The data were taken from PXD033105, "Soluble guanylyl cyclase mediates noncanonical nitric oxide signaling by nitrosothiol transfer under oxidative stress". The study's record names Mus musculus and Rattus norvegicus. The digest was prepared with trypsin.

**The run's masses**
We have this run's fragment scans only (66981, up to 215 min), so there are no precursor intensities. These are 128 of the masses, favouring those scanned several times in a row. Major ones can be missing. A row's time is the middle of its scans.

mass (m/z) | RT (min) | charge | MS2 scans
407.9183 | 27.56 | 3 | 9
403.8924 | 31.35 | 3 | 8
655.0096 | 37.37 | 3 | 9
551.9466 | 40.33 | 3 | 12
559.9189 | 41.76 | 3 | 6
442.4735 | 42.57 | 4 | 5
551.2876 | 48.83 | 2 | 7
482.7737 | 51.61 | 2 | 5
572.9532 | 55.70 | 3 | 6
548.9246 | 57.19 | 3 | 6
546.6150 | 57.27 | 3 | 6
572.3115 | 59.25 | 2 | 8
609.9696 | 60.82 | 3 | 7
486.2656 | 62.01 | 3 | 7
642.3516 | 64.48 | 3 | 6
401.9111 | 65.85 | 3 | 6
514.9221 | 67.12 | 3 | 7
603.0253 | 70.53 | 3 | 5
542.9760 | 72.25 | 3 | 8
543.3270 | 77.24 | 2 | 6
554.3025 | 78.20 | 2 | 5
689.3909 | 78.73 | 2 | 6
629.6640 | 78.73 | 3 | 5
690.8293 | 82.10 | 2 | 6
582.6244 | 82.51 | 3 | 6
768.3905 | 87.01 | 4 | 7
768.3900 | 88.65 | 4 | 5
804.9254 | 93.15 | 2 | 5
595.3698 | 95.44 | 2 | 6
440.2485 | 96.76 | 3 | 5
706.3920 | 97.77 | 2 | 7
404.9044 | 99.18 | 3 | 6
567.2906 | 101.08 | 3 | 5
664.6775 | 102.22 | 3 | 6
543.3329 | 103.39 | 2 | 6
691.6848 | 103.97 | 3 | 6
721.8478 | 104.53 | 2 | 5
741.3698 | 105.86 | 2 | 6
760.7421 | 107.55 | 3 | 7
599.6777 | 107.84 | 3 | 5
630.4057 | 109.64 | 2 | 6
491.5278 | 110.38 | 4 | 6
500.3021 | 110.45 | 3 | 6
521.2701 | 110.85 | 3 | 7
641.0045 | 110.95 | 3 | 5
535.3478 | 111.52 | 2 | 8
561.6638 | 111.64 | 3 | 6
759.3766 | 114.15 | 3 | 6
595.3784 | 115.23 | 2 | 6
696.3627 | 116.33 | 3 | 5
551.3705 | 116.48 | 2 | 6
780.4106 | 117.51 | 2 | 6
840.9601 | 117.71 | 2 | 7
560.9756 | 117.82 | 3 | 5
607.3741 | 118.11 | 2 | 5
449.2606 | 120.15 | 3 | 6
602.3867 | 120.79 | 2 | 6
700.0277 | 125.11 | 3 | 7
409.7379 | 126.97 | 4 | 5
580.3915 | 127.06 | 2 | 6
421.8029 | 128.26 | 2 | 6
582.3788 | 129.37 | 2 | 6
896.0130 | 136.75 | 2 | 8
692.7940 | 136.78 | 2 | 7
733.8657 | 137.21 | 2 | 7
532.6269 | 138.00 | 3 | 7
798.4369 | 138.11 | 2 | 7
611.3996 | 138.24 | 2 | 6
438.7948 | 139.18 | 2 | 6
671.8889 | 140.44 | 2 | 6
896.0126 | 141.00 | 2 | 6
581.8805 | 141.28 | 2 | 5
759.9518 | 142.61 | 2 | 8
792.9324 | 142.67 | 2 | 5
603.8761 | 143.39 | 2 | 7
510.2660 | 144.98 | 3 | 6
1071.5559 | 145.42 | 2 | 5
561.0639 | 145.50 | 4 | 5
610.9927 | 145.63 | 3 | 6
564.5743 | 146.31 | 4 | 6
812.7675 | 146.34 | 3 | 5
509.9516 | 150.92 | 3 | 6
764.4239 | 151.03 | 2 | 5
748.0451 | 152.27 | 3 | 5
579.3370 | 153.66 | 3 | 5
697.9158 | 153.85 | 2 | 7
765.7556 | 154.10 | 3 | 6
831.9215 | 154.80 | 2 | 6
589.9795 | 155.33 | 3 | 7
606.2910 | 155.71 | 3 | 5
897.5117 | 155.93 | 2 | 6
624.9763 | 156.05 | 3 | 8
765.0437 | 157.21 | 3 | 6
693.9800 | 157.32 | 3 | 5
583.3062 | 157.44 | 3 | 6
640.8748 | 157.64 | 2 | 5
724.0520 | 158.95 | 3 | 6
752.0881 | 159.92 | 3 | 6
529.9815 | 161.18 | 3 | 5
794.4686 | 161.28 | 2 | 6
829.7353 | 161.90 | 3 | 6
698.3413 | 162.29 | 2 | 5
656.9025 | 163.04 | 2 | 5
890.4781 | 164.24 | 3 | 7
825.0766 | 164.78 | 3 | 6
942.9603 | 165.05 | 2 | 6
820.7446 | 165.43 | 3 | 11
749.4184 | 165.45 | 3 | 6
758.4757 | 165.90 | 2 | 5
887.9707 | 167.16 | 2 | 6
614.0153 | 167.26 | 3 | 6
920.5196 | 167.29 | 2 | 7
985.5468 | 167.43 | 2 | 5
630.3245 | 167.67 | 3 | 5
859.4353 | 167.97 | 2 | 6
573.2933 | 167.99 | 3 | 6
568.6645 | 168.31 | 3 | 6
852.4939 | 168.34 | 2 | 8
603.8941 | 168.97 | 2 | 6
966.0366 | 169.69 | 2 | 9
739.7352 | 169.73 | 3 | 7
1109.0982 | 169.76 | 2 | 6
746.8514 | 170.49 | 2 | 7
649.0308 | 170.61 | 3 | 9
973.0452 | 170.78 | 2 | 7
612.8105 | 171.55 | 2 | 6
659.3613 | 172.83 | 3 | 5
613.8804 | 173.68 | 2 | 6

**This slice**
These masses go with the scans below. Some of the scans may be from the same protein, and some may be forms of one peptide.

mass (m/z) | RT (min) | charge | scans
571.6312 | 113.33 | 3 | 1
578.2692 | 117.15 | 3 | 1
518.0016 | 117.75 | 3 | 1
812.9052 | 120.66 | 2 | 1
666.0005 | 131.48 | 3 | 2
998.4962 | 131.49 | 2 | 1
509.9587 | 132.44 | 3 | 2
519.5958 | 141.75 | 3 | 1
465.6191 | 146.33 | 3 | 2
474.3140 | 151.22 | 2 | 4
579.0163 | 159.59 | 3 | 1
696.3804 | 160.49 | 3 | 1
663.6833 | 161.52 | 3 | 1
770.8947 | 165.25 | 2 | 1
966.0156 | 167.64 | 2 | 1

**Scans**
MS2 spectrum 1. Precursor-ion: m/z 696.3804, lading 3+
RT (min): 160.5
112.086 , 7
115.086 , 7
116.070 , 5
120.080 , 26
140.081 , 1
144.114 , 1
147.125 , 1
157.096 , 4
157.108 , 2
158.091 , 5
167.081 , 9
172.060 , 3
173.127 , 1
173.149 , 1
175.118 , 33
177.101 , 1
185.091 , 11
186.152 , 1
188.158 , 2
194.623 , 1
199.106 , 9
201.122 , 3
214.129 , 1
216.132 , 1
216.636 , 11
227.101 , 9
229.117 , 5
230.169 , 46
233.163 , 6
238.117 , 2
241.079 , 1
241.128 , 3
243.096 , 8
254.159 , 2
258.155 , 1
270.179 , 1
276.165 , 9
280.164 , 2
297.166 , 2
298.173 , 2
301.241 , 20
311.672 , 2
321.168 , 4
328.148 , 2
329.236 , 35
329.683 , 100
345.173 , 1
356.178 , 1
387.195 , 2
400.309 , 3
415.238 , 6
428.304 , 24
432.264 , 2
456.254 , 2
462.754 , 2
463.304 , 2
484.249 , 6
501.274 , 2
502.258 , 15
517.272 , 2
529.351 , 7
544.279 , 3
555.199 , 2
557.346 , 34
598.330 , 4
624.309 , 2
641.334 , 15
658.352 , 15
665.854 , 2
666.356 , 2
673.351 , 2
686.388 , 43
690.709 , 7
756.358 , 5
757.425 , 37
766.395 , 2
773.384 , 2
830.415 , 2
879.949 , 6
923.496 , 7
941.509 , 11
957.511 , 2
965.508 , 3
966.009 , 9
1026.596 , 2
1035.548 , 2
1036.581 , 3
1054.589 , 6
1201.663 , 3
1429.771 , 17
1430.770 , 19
Candidates, best first:
1. (tmt)-VVEEAPSIFLDPETRR: 99%
Matched peaks:
imm(R-NH3)	112.086
imm(F)	120.080
internal PS-CO	157.096
y1-H2O	157.108
y1-NH3	158.091
internal PS-H2O	167.081
internal SI-CO	173.127
y1	175.118
internal PS	185.091
internal PE-CO	199.106
internal SI	201.122
y3++	216.636
internal PE	227.101
internal VE	229.117
whole tag	230.169
internal TR	258.155
internal PSI-H2O	280.164
internal PSI	298.173
a1	301.241
y5-NH3++	321.168
internal PET	328.148
b1	329.236
y5++	329.683
y6++	387.195
a2	400.309
y3-NH3	415.238
b2	428.304
y3	432.264
internal PETR	484.249
y8++	517.272
a3	529.351
y4-NH3	544.279
b3	557.346
y5-NH3	641.334
y11++	665.854
y11++ iso1	666.356
internal PSIFLD	673.351
b4	686.388
precursor-NH3+++	690.709
y6-NH3	756.358
b5	757.425
y6	773.384
y14++	830.415
y15++	879.949
b7-H2O	923.496
b7	941.509
a8	1026.596
b8-H2O	1036.581
b8	1054.589
b9	1201.663
b11	1429.771
b11 iso1	1430.770

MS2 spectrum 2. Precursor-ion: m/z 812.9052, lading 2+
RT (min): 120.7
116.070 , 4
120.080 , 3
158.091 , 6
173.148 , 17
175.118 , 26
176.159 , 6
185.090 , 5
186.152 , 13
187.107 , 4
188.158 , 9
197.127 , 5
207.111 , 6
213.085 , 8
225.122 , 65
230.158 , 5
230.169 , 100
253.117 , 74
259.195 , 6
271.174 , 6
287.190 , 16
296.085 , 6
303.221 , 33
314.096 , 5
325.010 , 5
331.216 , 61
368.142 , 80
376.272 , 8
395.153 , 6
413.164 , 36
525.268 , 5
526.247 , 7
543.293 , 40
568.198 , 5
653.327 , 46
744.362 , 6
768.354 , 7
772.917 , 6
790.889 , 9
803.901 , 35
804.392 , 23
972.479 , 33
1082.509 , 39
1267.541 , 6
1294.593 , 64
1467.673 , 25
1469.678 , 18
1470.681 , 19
Candidates, best first:
1. (tmt)-TPDSNLDQC(mmts)K(tmt): 99%
Matched peaks:
whole tag	230.169
a1	303.221
b1	331.216
y1	376.272
y2	525.268
b3	543.293
y3	653.327
b5	744.362
y4	768.354
precursor-H2O++	803.901
precursor-NH3++	804.392
b7	972.479
y7	1082.509
y9	1294.593

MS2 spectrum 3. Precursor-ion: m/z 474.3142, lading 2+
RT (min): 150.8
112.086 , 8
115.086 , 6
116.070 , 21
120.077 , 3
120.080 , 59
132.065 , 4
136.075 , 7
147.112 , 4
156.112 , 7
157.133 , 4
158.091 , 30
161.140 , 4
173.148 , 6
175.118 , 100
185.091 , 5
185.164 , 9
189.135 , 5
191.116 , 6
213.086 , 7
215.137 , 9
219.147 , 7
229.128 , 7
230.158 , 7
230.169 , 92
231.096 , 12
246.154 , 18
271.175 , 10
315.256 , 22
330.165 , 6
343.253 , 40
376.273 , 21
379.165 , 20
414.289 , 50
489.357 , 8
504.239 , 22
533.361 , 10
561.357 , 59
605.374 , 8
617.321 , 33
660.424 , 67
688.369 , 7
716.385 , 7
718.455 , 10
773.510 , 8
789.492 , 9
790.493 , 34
Candidates, best first: no reliable match

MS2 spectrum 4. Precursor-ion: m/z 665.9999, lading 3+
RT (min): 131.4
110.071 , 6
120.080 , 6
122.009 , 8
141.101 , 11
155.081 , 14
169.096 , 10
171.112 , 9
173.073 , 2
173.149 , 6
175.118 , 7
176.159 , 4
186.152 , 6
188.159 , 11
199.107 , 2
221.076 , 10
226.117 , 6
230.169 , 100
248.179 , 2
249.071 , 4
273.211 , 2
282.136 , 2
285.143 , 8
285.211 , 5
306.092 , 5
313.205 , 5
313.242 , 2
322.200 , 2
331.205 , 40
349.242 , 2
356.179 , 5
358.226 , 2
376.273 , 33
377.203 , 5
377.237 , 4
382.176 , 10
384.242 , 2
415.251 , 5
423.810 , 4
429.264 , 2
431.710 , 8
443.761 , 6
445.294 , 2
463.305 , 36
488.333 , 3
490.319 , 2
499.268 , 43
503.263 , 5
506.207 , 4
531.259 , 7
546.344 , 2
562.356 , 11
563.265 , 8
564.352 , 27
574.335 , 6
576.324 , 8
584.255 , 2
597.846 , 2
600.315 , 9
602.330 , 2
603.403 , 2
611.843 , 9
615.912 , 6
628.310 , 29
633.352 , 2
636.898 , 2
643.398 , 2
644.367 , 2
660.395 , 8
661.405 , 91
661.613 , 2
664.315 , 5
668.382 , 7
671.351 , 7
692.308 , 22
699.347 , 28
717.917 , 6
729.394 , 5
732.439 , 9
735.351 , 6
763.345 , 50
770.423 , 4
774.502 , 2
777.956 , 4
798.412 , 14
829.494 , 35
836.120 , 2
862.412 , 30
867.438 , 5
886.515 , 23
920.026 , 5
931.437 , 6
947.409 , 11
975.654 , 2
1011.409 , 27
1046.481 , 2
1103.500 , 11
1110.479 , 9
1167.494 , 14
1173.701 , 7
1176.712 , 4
Candidates, best first:
1. (tmt)-M(ox)ADEAVC(mmts)VGPAPTSK(tmt): 99%
Matched peaks:
internal PA-CO	141.101
internal GP	155.081
internal PA	169.096
internal AV	171.112
internal PT	199.107
internal VC(mmts)-CO	221.076
internal GPA	226.117
whole tag	230.169
internal VC(mmts)	249.071
internal C(mmts)VG	306.092
y4-H2O++	322.200
y4++	331.205
y1	376.273
b1	377.203
b2-CH4SO	384.242
y6++	415.251
y7++	443.761
y2-H2O	445.294
y2	463.305
b3-CH4SO	499.268
y3-H2O	546.344
b3	563.265
y3	564.352
b4-CH4SO	628.310
y4-H2O	643.398
y4	661.405
a4	664.315
b4	692.308
b5-CH4SO	699.347
y5	732.439
a5	735.351
b5	763.345
b6-CH4SO	798.412
y6	829.494
b6	862.412
y7	886.515
b7-CH4SO	947.409
b7	1011.409
b8-CH4SO	1046.481
b9-CH4SO	1103.500
b8	1110.479
b9	1167.494

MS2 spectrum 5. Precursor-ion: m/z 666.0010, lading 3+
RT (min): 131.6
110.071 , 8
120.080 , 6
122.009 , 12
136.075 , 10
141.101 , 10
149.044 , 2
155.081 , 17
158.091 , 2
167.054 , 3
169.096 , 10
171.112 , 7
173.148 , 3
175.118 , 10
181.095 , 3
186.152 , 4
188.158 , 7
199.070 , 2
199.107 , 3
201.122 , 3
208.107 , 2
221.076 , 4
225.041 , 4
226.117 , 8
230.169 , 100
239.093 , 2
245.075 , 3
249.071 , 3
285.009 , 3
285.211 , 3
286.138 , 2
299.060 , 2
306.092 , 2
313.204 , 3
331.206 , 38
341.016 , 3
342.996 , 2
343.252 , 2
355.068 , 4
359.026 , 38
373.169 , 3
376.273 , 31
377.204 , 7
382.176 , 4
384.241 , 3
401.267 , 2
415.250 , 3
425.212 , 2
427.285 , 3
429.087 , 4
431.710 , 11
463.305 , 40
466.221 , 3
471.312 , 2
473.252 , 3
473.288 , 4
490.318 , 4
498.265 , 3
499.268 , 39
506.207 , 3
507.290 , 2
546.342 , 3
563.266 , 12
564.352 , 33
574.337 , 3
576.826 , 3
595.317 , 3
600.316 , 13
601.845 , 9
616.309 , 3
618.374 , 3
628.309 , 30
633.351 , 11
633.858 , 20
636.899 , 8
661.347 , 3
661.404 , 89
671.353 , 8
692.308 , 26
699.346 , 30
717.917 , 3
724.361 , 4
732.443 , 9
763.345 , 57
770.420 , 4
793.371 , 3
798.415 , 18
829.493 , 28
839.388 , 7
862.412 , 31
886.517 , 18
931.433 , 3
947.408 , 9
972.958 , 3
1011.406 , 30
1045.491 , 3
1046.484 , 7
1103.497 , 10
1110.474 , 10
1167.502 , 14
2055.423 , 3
Same precursor as scan 4 and at about the same time. Shared peaks include scan 4's y2, y3, y4, y4++, y5, y6, y6++ and y7.
Candidates, best first:
1. (tmt)-M(ox)ADEAVC(mmts)VGPAPTSK(tmt): 99%
Matched peaks:
internal PA-CO	141.101
internal GP	155.081
internal PA	169.096
internal AV	171.112
internal PT-H2O	181.095
internal PT	199.107
internal VC(mmts)-CO	221.076
internal GPA	226.117
whole tag	230.169
internal DE	245.075
internal VC(mmts)	249.071
internal PTS	286.138
internal C(mmts)VG	306.092
y4++	331.206
y1	376.273
b1	377.204
b2-CH4SO	384.241
y6++	415.250
y2	463.305
b3-CH4SO	499.268
y3-H2O	546.342
b3	563.266
y3	564.352
b4-CH4SO	628.309
y4	661.404
b4	692.308
b5-CH4SO	699.346
y5	732.443
b5	763.345
b6-CH4SO	798.415
y6	829.493
b6	862.412
y7	886.517
b7-CH4SO	947.408
b7	1011.406
b8-CH4SO	1046.484
b9-CH4SO	1103.497
b8	1110.474
b9	1167.502

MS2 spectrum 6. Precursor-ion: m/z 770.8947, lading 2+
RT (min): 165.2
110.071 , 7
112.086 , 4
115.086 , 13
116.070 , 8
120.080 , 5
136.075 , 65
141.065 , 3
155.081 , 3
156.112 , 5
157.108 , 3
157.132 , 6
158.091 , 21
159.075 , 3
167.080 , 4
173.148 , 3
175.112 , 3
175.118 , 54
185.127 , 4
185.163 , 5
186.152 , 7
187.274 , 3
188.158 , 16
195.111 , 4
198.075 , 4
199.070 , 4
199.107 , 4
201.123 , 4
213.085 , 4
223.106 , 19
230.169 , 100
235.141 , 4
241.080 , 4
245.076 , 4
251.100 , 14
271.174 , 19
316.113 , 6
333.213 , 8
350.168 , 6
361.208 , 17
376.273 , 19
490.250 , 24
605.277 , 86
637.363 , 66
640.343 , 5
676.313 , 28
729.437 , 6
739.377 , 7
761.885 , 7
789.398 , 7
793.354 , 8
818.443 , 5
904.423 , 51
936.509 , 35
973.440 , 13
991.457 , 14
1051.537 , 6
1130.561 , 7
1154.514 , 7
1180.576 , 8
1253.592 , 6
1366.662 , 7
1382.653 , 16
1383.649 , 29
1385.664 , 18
Candidates, best first:
1. (tmt)-MEDALDSYVIR: 99%
Matched peaks:
imm(R-NH3)	112.086
imm(Y)	136.075
y1-H2O	157.108
internal AL-CO	157.132
y1-NH3	158.091
y1	175.118
internal AL	185.127
internal SY-CO	223.106
whole tag	230.169
internal ED	245.076
internal SY	251.100
y2-NH3	271.174
internal EDA	316.113
a1	333.213
internal SYV	350.168
b1	361.208
b2	490.250
b3	605.277
y5	637.363
b4	676.313
precursor-H2O++	761.885
b5	789.398
b6	904.423
y8	936.509
b7-H2O	973.440
b7	991.457
y9	1051.537
b8	1154.514
y10	1180.576
b9	1253.592
b10	1366.662

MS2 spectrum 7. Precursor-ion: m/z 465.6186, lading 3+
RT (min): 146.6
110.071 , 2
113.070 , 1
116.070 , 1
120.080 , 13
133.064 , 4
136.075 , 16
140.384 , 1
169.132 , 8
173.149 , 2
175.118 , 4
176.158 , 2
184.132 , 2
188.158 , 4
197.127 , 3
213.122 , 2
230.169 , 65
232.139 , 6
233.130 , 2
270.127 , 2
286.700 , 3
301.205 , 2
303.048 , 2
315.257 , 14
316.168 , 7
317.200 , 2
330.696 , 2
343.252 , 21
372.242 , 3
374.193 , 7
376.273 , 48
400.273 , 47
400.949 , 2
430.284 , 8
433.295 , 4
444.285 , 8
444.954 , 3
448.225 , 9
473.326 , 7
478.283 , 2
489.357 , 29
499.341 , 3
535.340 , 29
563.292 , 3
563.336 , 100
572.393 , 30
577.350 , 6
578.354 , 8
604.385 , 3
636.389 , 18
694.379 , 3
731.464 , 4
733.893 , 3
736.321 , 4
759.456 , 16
Candidates, best first:
1. (tmt)-IGYPVM(ox)IK(tmt): 99%
Matched peaks:
imm(Y)	136.075
internal PV-CO	169.132
internal PV	197.127
whole tag	230.169
a1	315.257
b1	343.252
y1	376.273
b2	400.273
precursor-CH4SO+++	444.285
y2	489.357
a3	535.340
b3	563.336
y3-CH4SO	572.393
y3	636.389
a5	731.464
b5	759.456

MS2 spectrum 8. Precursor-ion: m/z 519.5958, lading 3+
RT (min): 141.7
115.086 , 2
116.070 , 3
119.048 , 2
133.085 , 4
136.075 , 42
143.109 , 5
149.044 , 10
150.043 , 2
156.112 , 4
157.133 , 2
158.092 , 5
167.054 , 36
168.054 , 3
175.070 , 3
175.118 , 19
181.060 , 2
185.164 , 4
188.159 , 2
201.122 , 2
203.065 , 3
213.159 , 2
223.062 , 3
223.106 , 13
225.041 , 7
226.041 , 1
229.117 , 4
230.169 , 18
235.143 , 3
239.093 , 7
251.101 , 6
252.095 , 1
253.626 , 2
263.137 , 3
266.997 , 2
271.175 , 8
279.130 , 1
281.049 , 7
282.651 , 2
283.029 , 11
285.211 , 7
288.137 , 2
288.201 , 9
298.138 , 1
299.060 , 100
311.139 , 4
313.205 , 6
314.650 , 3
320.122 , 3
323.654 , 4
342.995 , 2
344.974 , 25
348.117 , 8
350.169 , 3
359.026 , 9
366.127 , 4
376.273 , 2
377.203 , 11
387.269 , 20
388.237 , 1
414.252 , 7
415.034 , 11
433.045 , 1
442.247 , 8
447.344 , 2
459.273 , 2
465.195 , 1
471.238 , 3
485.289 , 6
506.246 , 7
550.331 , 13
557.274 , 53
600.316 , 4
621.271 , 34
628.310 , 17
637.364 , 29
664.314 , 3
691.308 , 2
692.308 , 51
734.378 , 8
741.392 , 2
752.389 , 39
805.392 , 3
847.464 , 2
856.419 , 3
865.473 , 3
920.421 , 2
Against scan 6, the neutral mass is about 15.99 Da heavier. Shared peaks include scan 6's y1 and y5. Moved by the same mass: scan 6's b1 to 377.203, b2 to 506.246, b3 to 621.271, b4 to 692.308, b5 to 805.392.
Candidates, best first:
1. (tmt)-M(ox)EDALDSYVIR: 99%
Matched peaks:
imm(Y)	136.075
y1-NH3	158.092
y1	175.118
whole tag	230.169
y2-NH3	271.175
y2	288.201
internal DSY-H2O	348.117
internal SYV	350.169
internal DSY	366.127
b1	377.203
y3	387.269
b2-CH4SO	442.247
internal DSYV	465.195
b2	506.246
y4	550.331
b3-CH4SO	557.274
b3	621.271
b4-CH4SO	628.310
y5	637.364
a4	664.314
b4	692.308
y6-H2O	734.378
b5-CH4SO	741.392
y6	752.389
b5	805.392
y7-H2O	847.464
b6-CH4SO	856.419
y7	865.473
b6	920.421

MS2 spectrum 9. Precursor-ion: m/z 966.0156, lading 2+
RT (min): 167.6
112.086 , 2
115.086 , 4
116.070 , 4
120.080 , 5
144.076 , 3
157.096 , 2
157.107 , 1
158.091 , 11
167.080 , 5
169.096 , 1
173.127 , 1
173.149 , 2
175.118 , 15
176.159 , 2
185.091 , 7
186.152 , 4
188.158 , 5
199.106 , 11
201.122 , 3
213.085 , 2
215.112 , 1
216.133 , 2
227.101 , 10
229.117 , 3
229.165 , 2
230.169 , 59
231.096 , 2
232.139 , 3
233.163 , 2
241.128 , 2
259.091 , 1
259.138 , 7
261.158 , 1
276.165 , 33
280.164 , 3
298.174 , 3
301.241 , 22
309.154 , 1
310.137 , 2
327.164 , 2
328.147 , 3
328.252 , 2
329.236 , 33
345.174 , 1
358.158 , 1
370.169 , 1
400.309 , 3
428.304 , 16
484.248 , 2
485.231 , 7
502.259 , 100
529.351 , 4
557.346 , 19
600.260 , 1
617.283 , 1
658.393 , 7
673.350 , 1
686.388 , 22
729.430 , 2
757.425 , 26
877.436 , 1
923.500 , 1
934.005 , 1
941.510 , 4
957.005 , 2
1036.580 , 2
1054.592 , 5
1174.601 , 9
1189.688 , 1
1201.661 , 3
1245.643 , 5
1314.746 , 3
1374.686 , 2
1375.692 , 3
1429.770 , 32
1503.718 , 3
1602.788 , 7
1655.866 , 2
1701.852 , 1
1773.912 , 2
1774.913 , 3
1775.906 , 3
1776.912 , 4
Against scan 1, this peptide measures about 156.10 Da lighter. Shared peaks include scan 1's b3, b4, b5, b7, b8, b9, b11 and y1. Shifted by that mass: that scan's y3 to 276.165 (y2 here), y6 to 617.283 (y5 here).
Candidates, best first:
1. (tmt)-VVEEAPSIFLDPETR: 99%
Matched peaks:
imm(R-NH3)	112.086
imm(F)	120.080
internal PS-CO	157.096
y1-H2O	157.107
y1-NH3	158.091
internal PS-H2O	167.080
internal AP	169.096
internal SI-CO	173.127
y1	175.118
internal PS	185.091
internal PE-CO	199.106
internal SI	201.122
internal DP	213.085
internal PE	227.101
internal VE	229.117
whole tag	230.169
internal ET	231.096
internal IF-CO	233.163
internal EE	259.091
y2-NH3	259.138
internal IF	261.158
y2	276.165
internal PSI-H2O	280.164
internal PSI	298.174
a1	301.241
internal PET-H2O	310.137
internal PET	328.147
b1	329.236
internal VEE	358.158
a2	400.309
b2	428.304
y4-H2O	484.248
y4-NH3	485.231
y4	502.259
a3	529.351
b3	557.346
y5-NH3	600.260
y5	617.283
a4	658.393
internal PSIFLD	673.350
b4	686.388
a5	729.430
b5	757.425
y7	877.436
b7-H2O	923.500
b7	941.510
precursor-H2O++	957.005
b8-H2O	1036.580
b8	1054.592
y10	1174.601
b9	1201.661
y11	1245.643
b10	1314.746
y12	1374.686
y12 iso1	1375.692
b11	1429.770
y13	1503.718
y14	1602.788
b13	1655.866

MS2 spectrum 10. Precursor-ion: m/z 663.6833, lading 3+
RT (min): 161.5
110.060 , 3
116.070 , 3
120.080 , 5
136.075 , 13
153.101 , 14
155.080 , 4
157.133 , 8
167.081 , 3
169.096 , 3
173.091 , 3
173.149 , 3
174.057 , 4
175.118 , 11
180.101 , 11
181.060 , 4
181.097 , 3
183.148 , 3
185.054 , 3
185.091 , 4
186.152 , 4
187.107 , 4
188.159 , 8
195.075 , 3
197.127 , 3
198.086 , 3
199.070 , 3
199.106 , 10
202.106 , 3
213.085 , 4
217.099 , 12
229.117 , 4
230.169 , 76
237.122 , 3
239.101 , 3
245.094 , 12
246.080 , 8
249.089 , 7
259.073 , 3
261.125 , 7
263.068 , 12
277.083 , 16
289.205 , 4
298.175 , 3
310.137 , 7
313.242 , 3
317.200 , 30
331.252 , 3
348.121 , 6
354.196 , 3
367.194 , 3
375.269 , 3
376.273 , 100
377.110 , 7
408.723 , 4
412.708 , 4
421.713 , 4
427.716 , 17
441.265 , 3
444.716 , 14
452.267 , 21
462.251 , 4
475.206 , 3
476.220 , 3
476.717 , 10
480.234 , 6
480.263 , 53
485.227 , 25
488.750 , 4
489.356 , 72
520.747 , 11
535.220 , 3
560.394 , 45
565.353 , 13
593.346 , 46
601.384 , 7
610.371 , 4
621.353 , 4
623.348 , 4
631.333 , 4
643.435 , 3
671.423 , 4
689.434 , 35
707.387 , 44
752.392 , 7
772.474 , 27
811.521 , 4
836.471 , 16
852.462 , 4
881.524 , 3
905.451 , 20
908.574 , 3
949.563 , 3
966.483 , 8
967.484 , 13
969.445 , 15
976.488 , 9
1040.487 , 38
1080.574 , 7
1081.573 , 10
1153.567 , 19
Candidates, best first:
1. (tmt)-SYLNM(ox)DAIM(ox)EAIK(tmt): 99%
Matched peaks:
imm(Y)	136.075
whole tag	230.169
internal M(ox)E-CO	249.089
internal M(ox)E-H2O	259.073
internal IM(ox)	261.125
internal M(ox)D	263.068
internal M(ox)E	277.083
a1	289.205
b1	317.200
internal M(ox)EA	348.121
y1	376.273
internal NM(ox)D	377.110
a2	452.267
b2-H2O	462.251
b2	480.263
y2	489.356
y3	560.394
a3	565.353
b3	593.346
y4-H2O	671.423
y4	689.434
b4	707.387
y5-CH4SO	772.474
y5	836.471
b6-CH4SO	905.451
b6	969.445
b7-CH4SO	976.488
b7	1040.487
b8	1153.567

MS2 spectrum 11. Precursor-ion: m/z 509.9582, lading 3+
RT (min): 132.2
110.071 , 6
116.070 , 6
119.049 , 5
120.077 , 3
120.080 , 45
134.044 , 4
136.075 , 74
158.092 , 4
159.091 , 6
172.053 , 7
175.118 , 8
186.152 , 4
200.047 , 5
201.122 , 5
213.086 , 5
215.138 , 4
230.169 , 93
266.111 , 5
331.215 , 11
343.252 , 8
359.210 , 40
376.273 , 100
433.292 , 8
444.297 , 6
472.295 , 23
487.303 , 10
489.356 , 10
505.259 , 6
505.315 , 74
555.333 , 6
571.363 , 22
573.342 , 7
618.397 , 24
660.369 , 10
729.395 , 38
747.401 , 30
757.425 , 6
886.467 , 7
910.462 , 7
Candidates, best first:
1. (tmt)-EITSSYLEK(tmt): 99%
Matched peaks:
imm(Y)	136.075
internal IT	215.138
whole tag	230.169
a1	331.215
b1	359.210
y1	376.273
a2	444.297
b2	472.295
y2-H2O	487.303
y2	505.315
b3-H2O	555.333
b3	573.342
y3	618.397
b4	660.369
b5-H2O	729.395
b5	747.401
b6	910.462

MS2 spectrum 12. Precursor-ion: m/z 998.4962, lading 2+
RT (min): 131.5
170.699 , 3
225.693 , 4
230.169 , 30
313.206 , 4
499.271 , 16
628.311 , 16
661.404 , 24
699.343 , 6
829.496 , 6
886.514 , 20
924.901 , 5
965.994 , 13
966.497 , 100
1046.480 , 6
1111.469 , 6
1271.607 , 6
The same neutral mass as scan 4, at another charge and at about the same time. Recurring here: scan 4's y4, y6 and y7.
Candidates, best first:
1. (tmt)-M(ox)ADEAVC(mmts)VGPAPTSK(tmt): 60%
Matched peaks:
whole tag	230.169
b3-CH4SO	499.271
b4-CH4SO	628.311
y4	661.404
y6	829.496
y7	886.514
precursor-CH4SO++	966.497
b8-CH4SO	1046.480

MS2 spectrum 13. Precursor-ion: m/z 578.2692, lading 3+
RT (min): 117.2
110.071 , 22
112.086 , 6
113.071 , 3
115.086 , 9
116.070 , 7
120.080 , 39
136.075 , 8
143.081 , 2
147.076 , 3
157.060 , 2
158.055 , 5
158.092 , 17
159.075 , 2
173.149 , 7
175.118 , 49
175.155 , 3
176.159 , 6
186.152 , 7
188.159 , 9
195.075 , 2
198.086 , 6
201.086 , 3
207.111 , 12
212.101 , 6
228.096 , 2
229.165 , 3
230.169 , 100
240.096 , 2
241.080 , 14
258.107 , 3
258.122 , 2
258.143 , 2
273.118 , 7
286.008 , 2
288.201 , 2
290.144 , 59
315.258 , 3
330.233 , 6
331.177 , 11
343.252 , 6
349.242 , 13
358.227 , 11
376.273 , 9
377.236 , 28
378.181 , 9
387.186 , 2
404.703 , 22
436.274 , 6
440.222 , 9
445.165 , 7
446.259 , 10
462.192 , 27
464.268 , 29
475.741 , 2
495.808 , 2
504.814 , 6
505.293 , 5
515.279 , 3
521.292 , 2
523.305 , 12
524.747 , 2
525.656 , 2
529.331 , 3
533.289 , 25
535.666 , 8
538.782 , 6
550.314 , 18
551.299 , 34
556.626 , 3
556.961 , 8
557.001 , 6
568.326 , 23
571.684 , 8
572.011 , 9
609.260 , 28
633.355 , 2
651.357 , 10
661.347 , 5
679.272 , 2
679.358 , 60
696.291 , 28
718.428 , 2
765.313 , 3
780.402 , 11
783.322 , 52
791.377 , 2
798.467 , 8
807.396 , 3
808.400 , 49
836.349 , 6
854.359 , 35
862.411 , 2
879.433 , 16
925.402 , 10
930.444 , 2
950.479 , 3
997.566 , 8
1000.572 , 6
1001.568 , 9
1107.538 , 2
Candidates, best first:
1. (tmt)-FSSQEAASSFGDDR: 99%
Matched peaks:
imm(R-NH3)	112.086
internal AA-CO	115.086
imm(F)	120.080
internal AA	143.081
y1-NH3	158.092
internal AS	159.075
y1	175.118
internal EA	201.086
whole tag	230.169
internal QE-H2O	240.096
internal QE	258.107
y2-NH3	273.118
y2	290.144
a1	349.242
b1	377.236
a2	436.274
y4-NH3	445.165
b2-H2O	446.259
y4	462.192
b2	464.268
a3	523.305
b3-H2O	533.289
b3	551.299
y5	609.260
b4-H2O	661.347
b4	679.358
y6	696.291
y7-H2O	765.313
a5	780.402
y7	783.322
b5-NH3	791.377
b5	808.400
y8-H2O	836.349
y8	854.359
b6-NH3	862.411
b6	879.433
y9	925.402
b7	950.479

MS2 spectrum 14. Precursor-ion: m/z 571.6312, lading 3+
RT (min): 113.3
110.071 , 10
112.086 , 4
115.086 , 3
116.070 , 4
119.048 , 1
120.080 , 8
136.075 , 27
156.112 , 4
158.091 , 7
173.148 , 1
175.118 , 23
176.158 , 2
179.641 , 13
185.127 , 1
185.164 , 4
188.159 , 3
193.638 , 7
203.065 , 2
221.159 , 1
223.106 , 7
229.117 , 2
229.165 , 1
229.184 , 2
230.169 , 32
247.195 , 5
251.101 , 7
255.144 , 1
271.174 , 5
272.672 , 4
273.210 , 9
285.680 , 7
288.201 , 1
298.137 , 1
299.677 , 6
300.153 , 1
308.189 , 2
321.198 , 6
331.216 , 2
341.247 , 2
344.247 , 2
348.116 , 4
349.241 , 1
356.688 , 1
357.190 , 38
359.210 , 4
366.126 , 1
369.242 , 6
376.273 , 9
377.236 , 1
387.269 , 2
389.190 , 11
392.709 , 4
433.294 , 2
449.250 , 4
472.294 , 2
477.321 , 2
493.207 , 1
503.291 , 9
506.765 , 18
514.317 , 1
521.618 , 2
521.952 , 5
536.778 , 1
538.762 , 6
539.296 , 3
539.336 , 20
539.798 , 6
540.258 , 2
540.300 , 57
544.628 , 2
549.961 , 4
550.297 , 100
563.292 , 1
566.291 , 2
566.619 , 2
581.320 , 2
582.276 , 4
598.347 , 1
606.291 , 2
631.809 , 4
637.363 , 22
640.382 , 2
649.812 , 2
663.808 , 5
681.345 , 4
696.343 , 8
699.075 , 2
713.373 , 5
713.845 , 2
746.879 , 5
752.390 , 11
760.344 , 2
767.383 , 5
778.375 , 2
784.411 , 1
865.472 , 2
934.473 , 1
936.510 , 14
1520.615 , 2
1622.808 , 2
Relative to scan 8, this peptide measures about 156.11 Da heavier. Shared peaks include scan 8's y1, y2, y3, y5, y6 and y7.
Candidates, best first:
1. (tmt)-RM(ox)EDALDSYVIR: 99%
Matched peaks:
imm(R-NH3)	112.086
imm(Y)	136.075
y1-NH3	158.091
y1	175.118
b1++	193.638
whole tag	230.169
y2-NH3	271.174
y2	288.201
internal DAL	300.153
internal DSY-H2O	348.116
internal DSY	366.126
y3	387.269
b4++	389.190
b7++	538.762
precursor-CH4SO+++	550.297
b8++	582.276
b3-CH4SO	598.347
y5	637.363
b9++	663.808
b4-CH4SO	713.373
y6	752.390
b4-NH3	760.344
b5-CH4SO	784.411
y7	865.472
y8	936.510

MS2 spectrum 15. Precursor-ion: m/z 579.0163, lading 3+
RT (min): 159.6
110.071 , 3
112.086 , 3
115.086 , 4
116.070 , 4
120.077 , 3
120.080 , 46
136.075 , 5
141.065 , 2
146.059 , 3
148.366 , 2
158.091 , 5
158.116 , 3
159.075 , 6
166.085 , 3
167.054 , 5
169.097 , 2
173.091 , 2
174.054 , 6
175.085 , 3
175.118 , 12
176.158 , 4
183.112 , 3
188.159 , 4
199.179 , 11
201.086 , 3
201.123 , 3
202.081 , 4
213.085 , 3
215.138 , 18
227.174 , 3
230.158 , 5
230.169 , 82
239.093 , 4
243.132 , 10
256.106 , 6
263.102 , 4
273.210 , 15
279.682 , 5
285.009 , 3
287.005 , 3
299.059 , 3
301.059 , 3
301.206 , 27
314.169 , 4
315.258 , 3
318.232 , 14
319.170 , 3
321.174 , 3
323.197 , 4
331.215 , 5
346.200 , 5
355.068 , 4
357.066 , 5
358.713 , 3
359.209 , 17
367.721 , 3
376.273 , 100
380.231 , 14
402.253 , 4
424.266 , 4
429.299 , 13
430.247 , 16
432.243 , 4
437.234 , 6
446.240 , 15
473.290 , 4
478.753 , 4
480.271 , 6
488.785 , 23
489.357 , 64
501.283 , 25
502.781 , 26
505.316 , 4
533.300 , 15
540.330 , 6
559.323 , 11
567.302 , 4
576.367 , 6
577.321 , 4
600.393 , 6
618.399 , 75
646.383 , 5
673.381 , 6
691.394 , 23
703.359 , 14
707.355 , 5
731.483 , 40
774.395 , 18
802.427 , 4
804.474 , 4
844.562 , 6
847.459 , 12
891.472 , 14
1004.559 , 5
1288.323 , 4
Candidates, best first:
1. AK(tmt)FDAELLEIK(tmt): 99%
Matched peaks:
imm(F)	120.080
internal AE-CO	173.091
internal LL-CO	199.179
internal AE	201.086
internal EL-CO	215.138
internal LL	227.174
whole tag	230.169
internal EL	243.132
internal FD	263.102
b3-H2O++	279.682
internal AEL	314.169
b4++	346.200
y1	376.273
b2	429.299
b6-H2O++	437.234
b6++	446.240
y2	489.357
b7++	502.781
b8++	559.323
b3	576.367
y3-H2O	600.393
y3	618.399
b4-H2O	673.381
b4	691.394
y4	731.483
y5	844.562
b6	891.472
b7	1004.559

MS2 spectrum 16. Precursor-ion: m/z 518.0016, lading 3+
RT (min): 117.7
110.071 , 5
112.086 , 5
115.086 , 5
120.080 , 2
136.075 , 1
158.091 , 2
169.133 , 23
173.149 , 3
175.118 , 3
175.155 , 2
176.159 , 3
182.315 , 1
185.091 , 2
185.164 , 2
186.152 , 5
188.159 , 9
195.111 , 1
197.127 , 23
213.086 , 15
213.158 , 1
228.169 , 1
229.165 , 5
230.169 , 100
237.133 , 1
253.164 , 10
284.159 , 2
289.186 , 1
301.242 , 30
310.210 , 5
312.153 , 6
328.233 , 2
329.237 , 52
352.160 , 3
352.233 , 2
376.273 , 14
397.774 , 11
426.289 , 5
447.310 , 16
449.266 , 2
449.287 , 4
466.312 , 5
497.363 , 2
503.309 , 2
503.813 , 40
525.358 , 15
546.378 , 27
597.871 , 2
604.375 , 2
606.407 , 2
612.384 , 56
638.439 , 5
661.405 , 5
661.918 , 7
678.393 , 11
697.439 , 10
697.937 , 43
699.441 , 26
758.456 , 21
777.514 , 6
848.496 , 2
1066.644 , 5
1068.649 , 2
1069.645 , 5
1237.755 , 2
Candidates, best first:
1. (tmt)-VPVIRPDVAK(tmt): 99%
Matched peaks:
imm(R-NH3)	112.086
internal PV-CO	169.133
internal PD-CO	185.091
internal VI-CO	185.164
internal PV	197.127
internal PD	213.086
internal VI	213.158
whole tag	230.169
a1	301.242
internal PVI	310.210
internal PDV	312.153
b1	329.237
y1	376.273
b5++	397.774
b2	426.289
y2	447.310
y6-NH3++	449.266
internal PVIR	466.312
a3	497.363
b7++	503.813
b3	525.358
y3	546.378
y9++	612.384
b4	638.439
y4	661.405
internal PVIRPD	678.393
y5	758.456
b5-NH3	777.514

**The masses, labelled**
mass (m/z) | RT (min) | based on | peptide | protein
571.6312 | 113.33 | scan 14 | (tmt)-RM(ox)EDALDSYVIR | Pcca
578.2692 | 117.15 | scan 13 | (tmt)-FSSQEAASSFGDDR | Pcca
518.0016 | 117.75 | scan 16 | (tmt)-VPVIRPDVAK(tmt) | Pcca
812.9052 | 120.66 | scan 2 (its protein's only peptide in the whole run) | (tmt)-TPDSNLDQC(mmts)K(tmt) | Slc7a1 (rests on one peptide)
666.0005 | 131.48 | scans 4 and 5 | (tmt)-M(ox)ADEAVC(mmts)VGPAPTSK(tmt) | Pcca
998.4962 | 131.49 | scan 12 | (tmt)-M(ox)ADEAVC(mmts)VGPAPTSK(tmt) (uncertain) | Pcca, if the peptide is right
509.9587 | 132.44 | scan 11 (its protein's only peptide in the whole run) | (tmt)-EITSSYLEK(tmt) | Hmmr (rests on one peptide)
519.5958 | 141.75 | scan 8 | (tmt)-M(ox)EDALDSYVIR | Pcca
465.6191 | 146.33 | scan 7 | (tmt)-IGYPVM(ox)IK(tmt) | Pcca (or a close relative)
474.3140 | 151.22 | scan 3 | unassigned | -
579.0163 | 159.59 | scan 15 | AK(tmt)FDAELLEIK(tmt) | Rwdd1
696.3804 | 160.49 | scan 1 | (tmt)-VVEEAPSIFLDPETRR | Pcca
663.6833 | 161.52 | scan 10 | (tmt)-SYLNM(ox)DAIM(ox)EAIK(tmt) | Pcca
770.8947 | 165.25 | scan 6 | (tmt)-MEDALDSYVIR | Pcca
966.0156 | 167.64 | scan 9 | (tmt)-VVEEAPSIFLDPETR | Pcca

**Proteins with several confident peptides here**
- Scans 1, 4, 5, 6, 7, 8, 9, 10, 13, 14 and 16: 9 peptides of Propionyl-CoA carboxylase alpha chain, mitochondrial (Pcca, P14882, Rattus norvegicus). These scans cover residues 114-141, 221-228, 253-266, 308-323, 474-485 and 558-567 of its 737 residues. 1 of the peptides could also come from a close relative. Scan 12 may belong here too.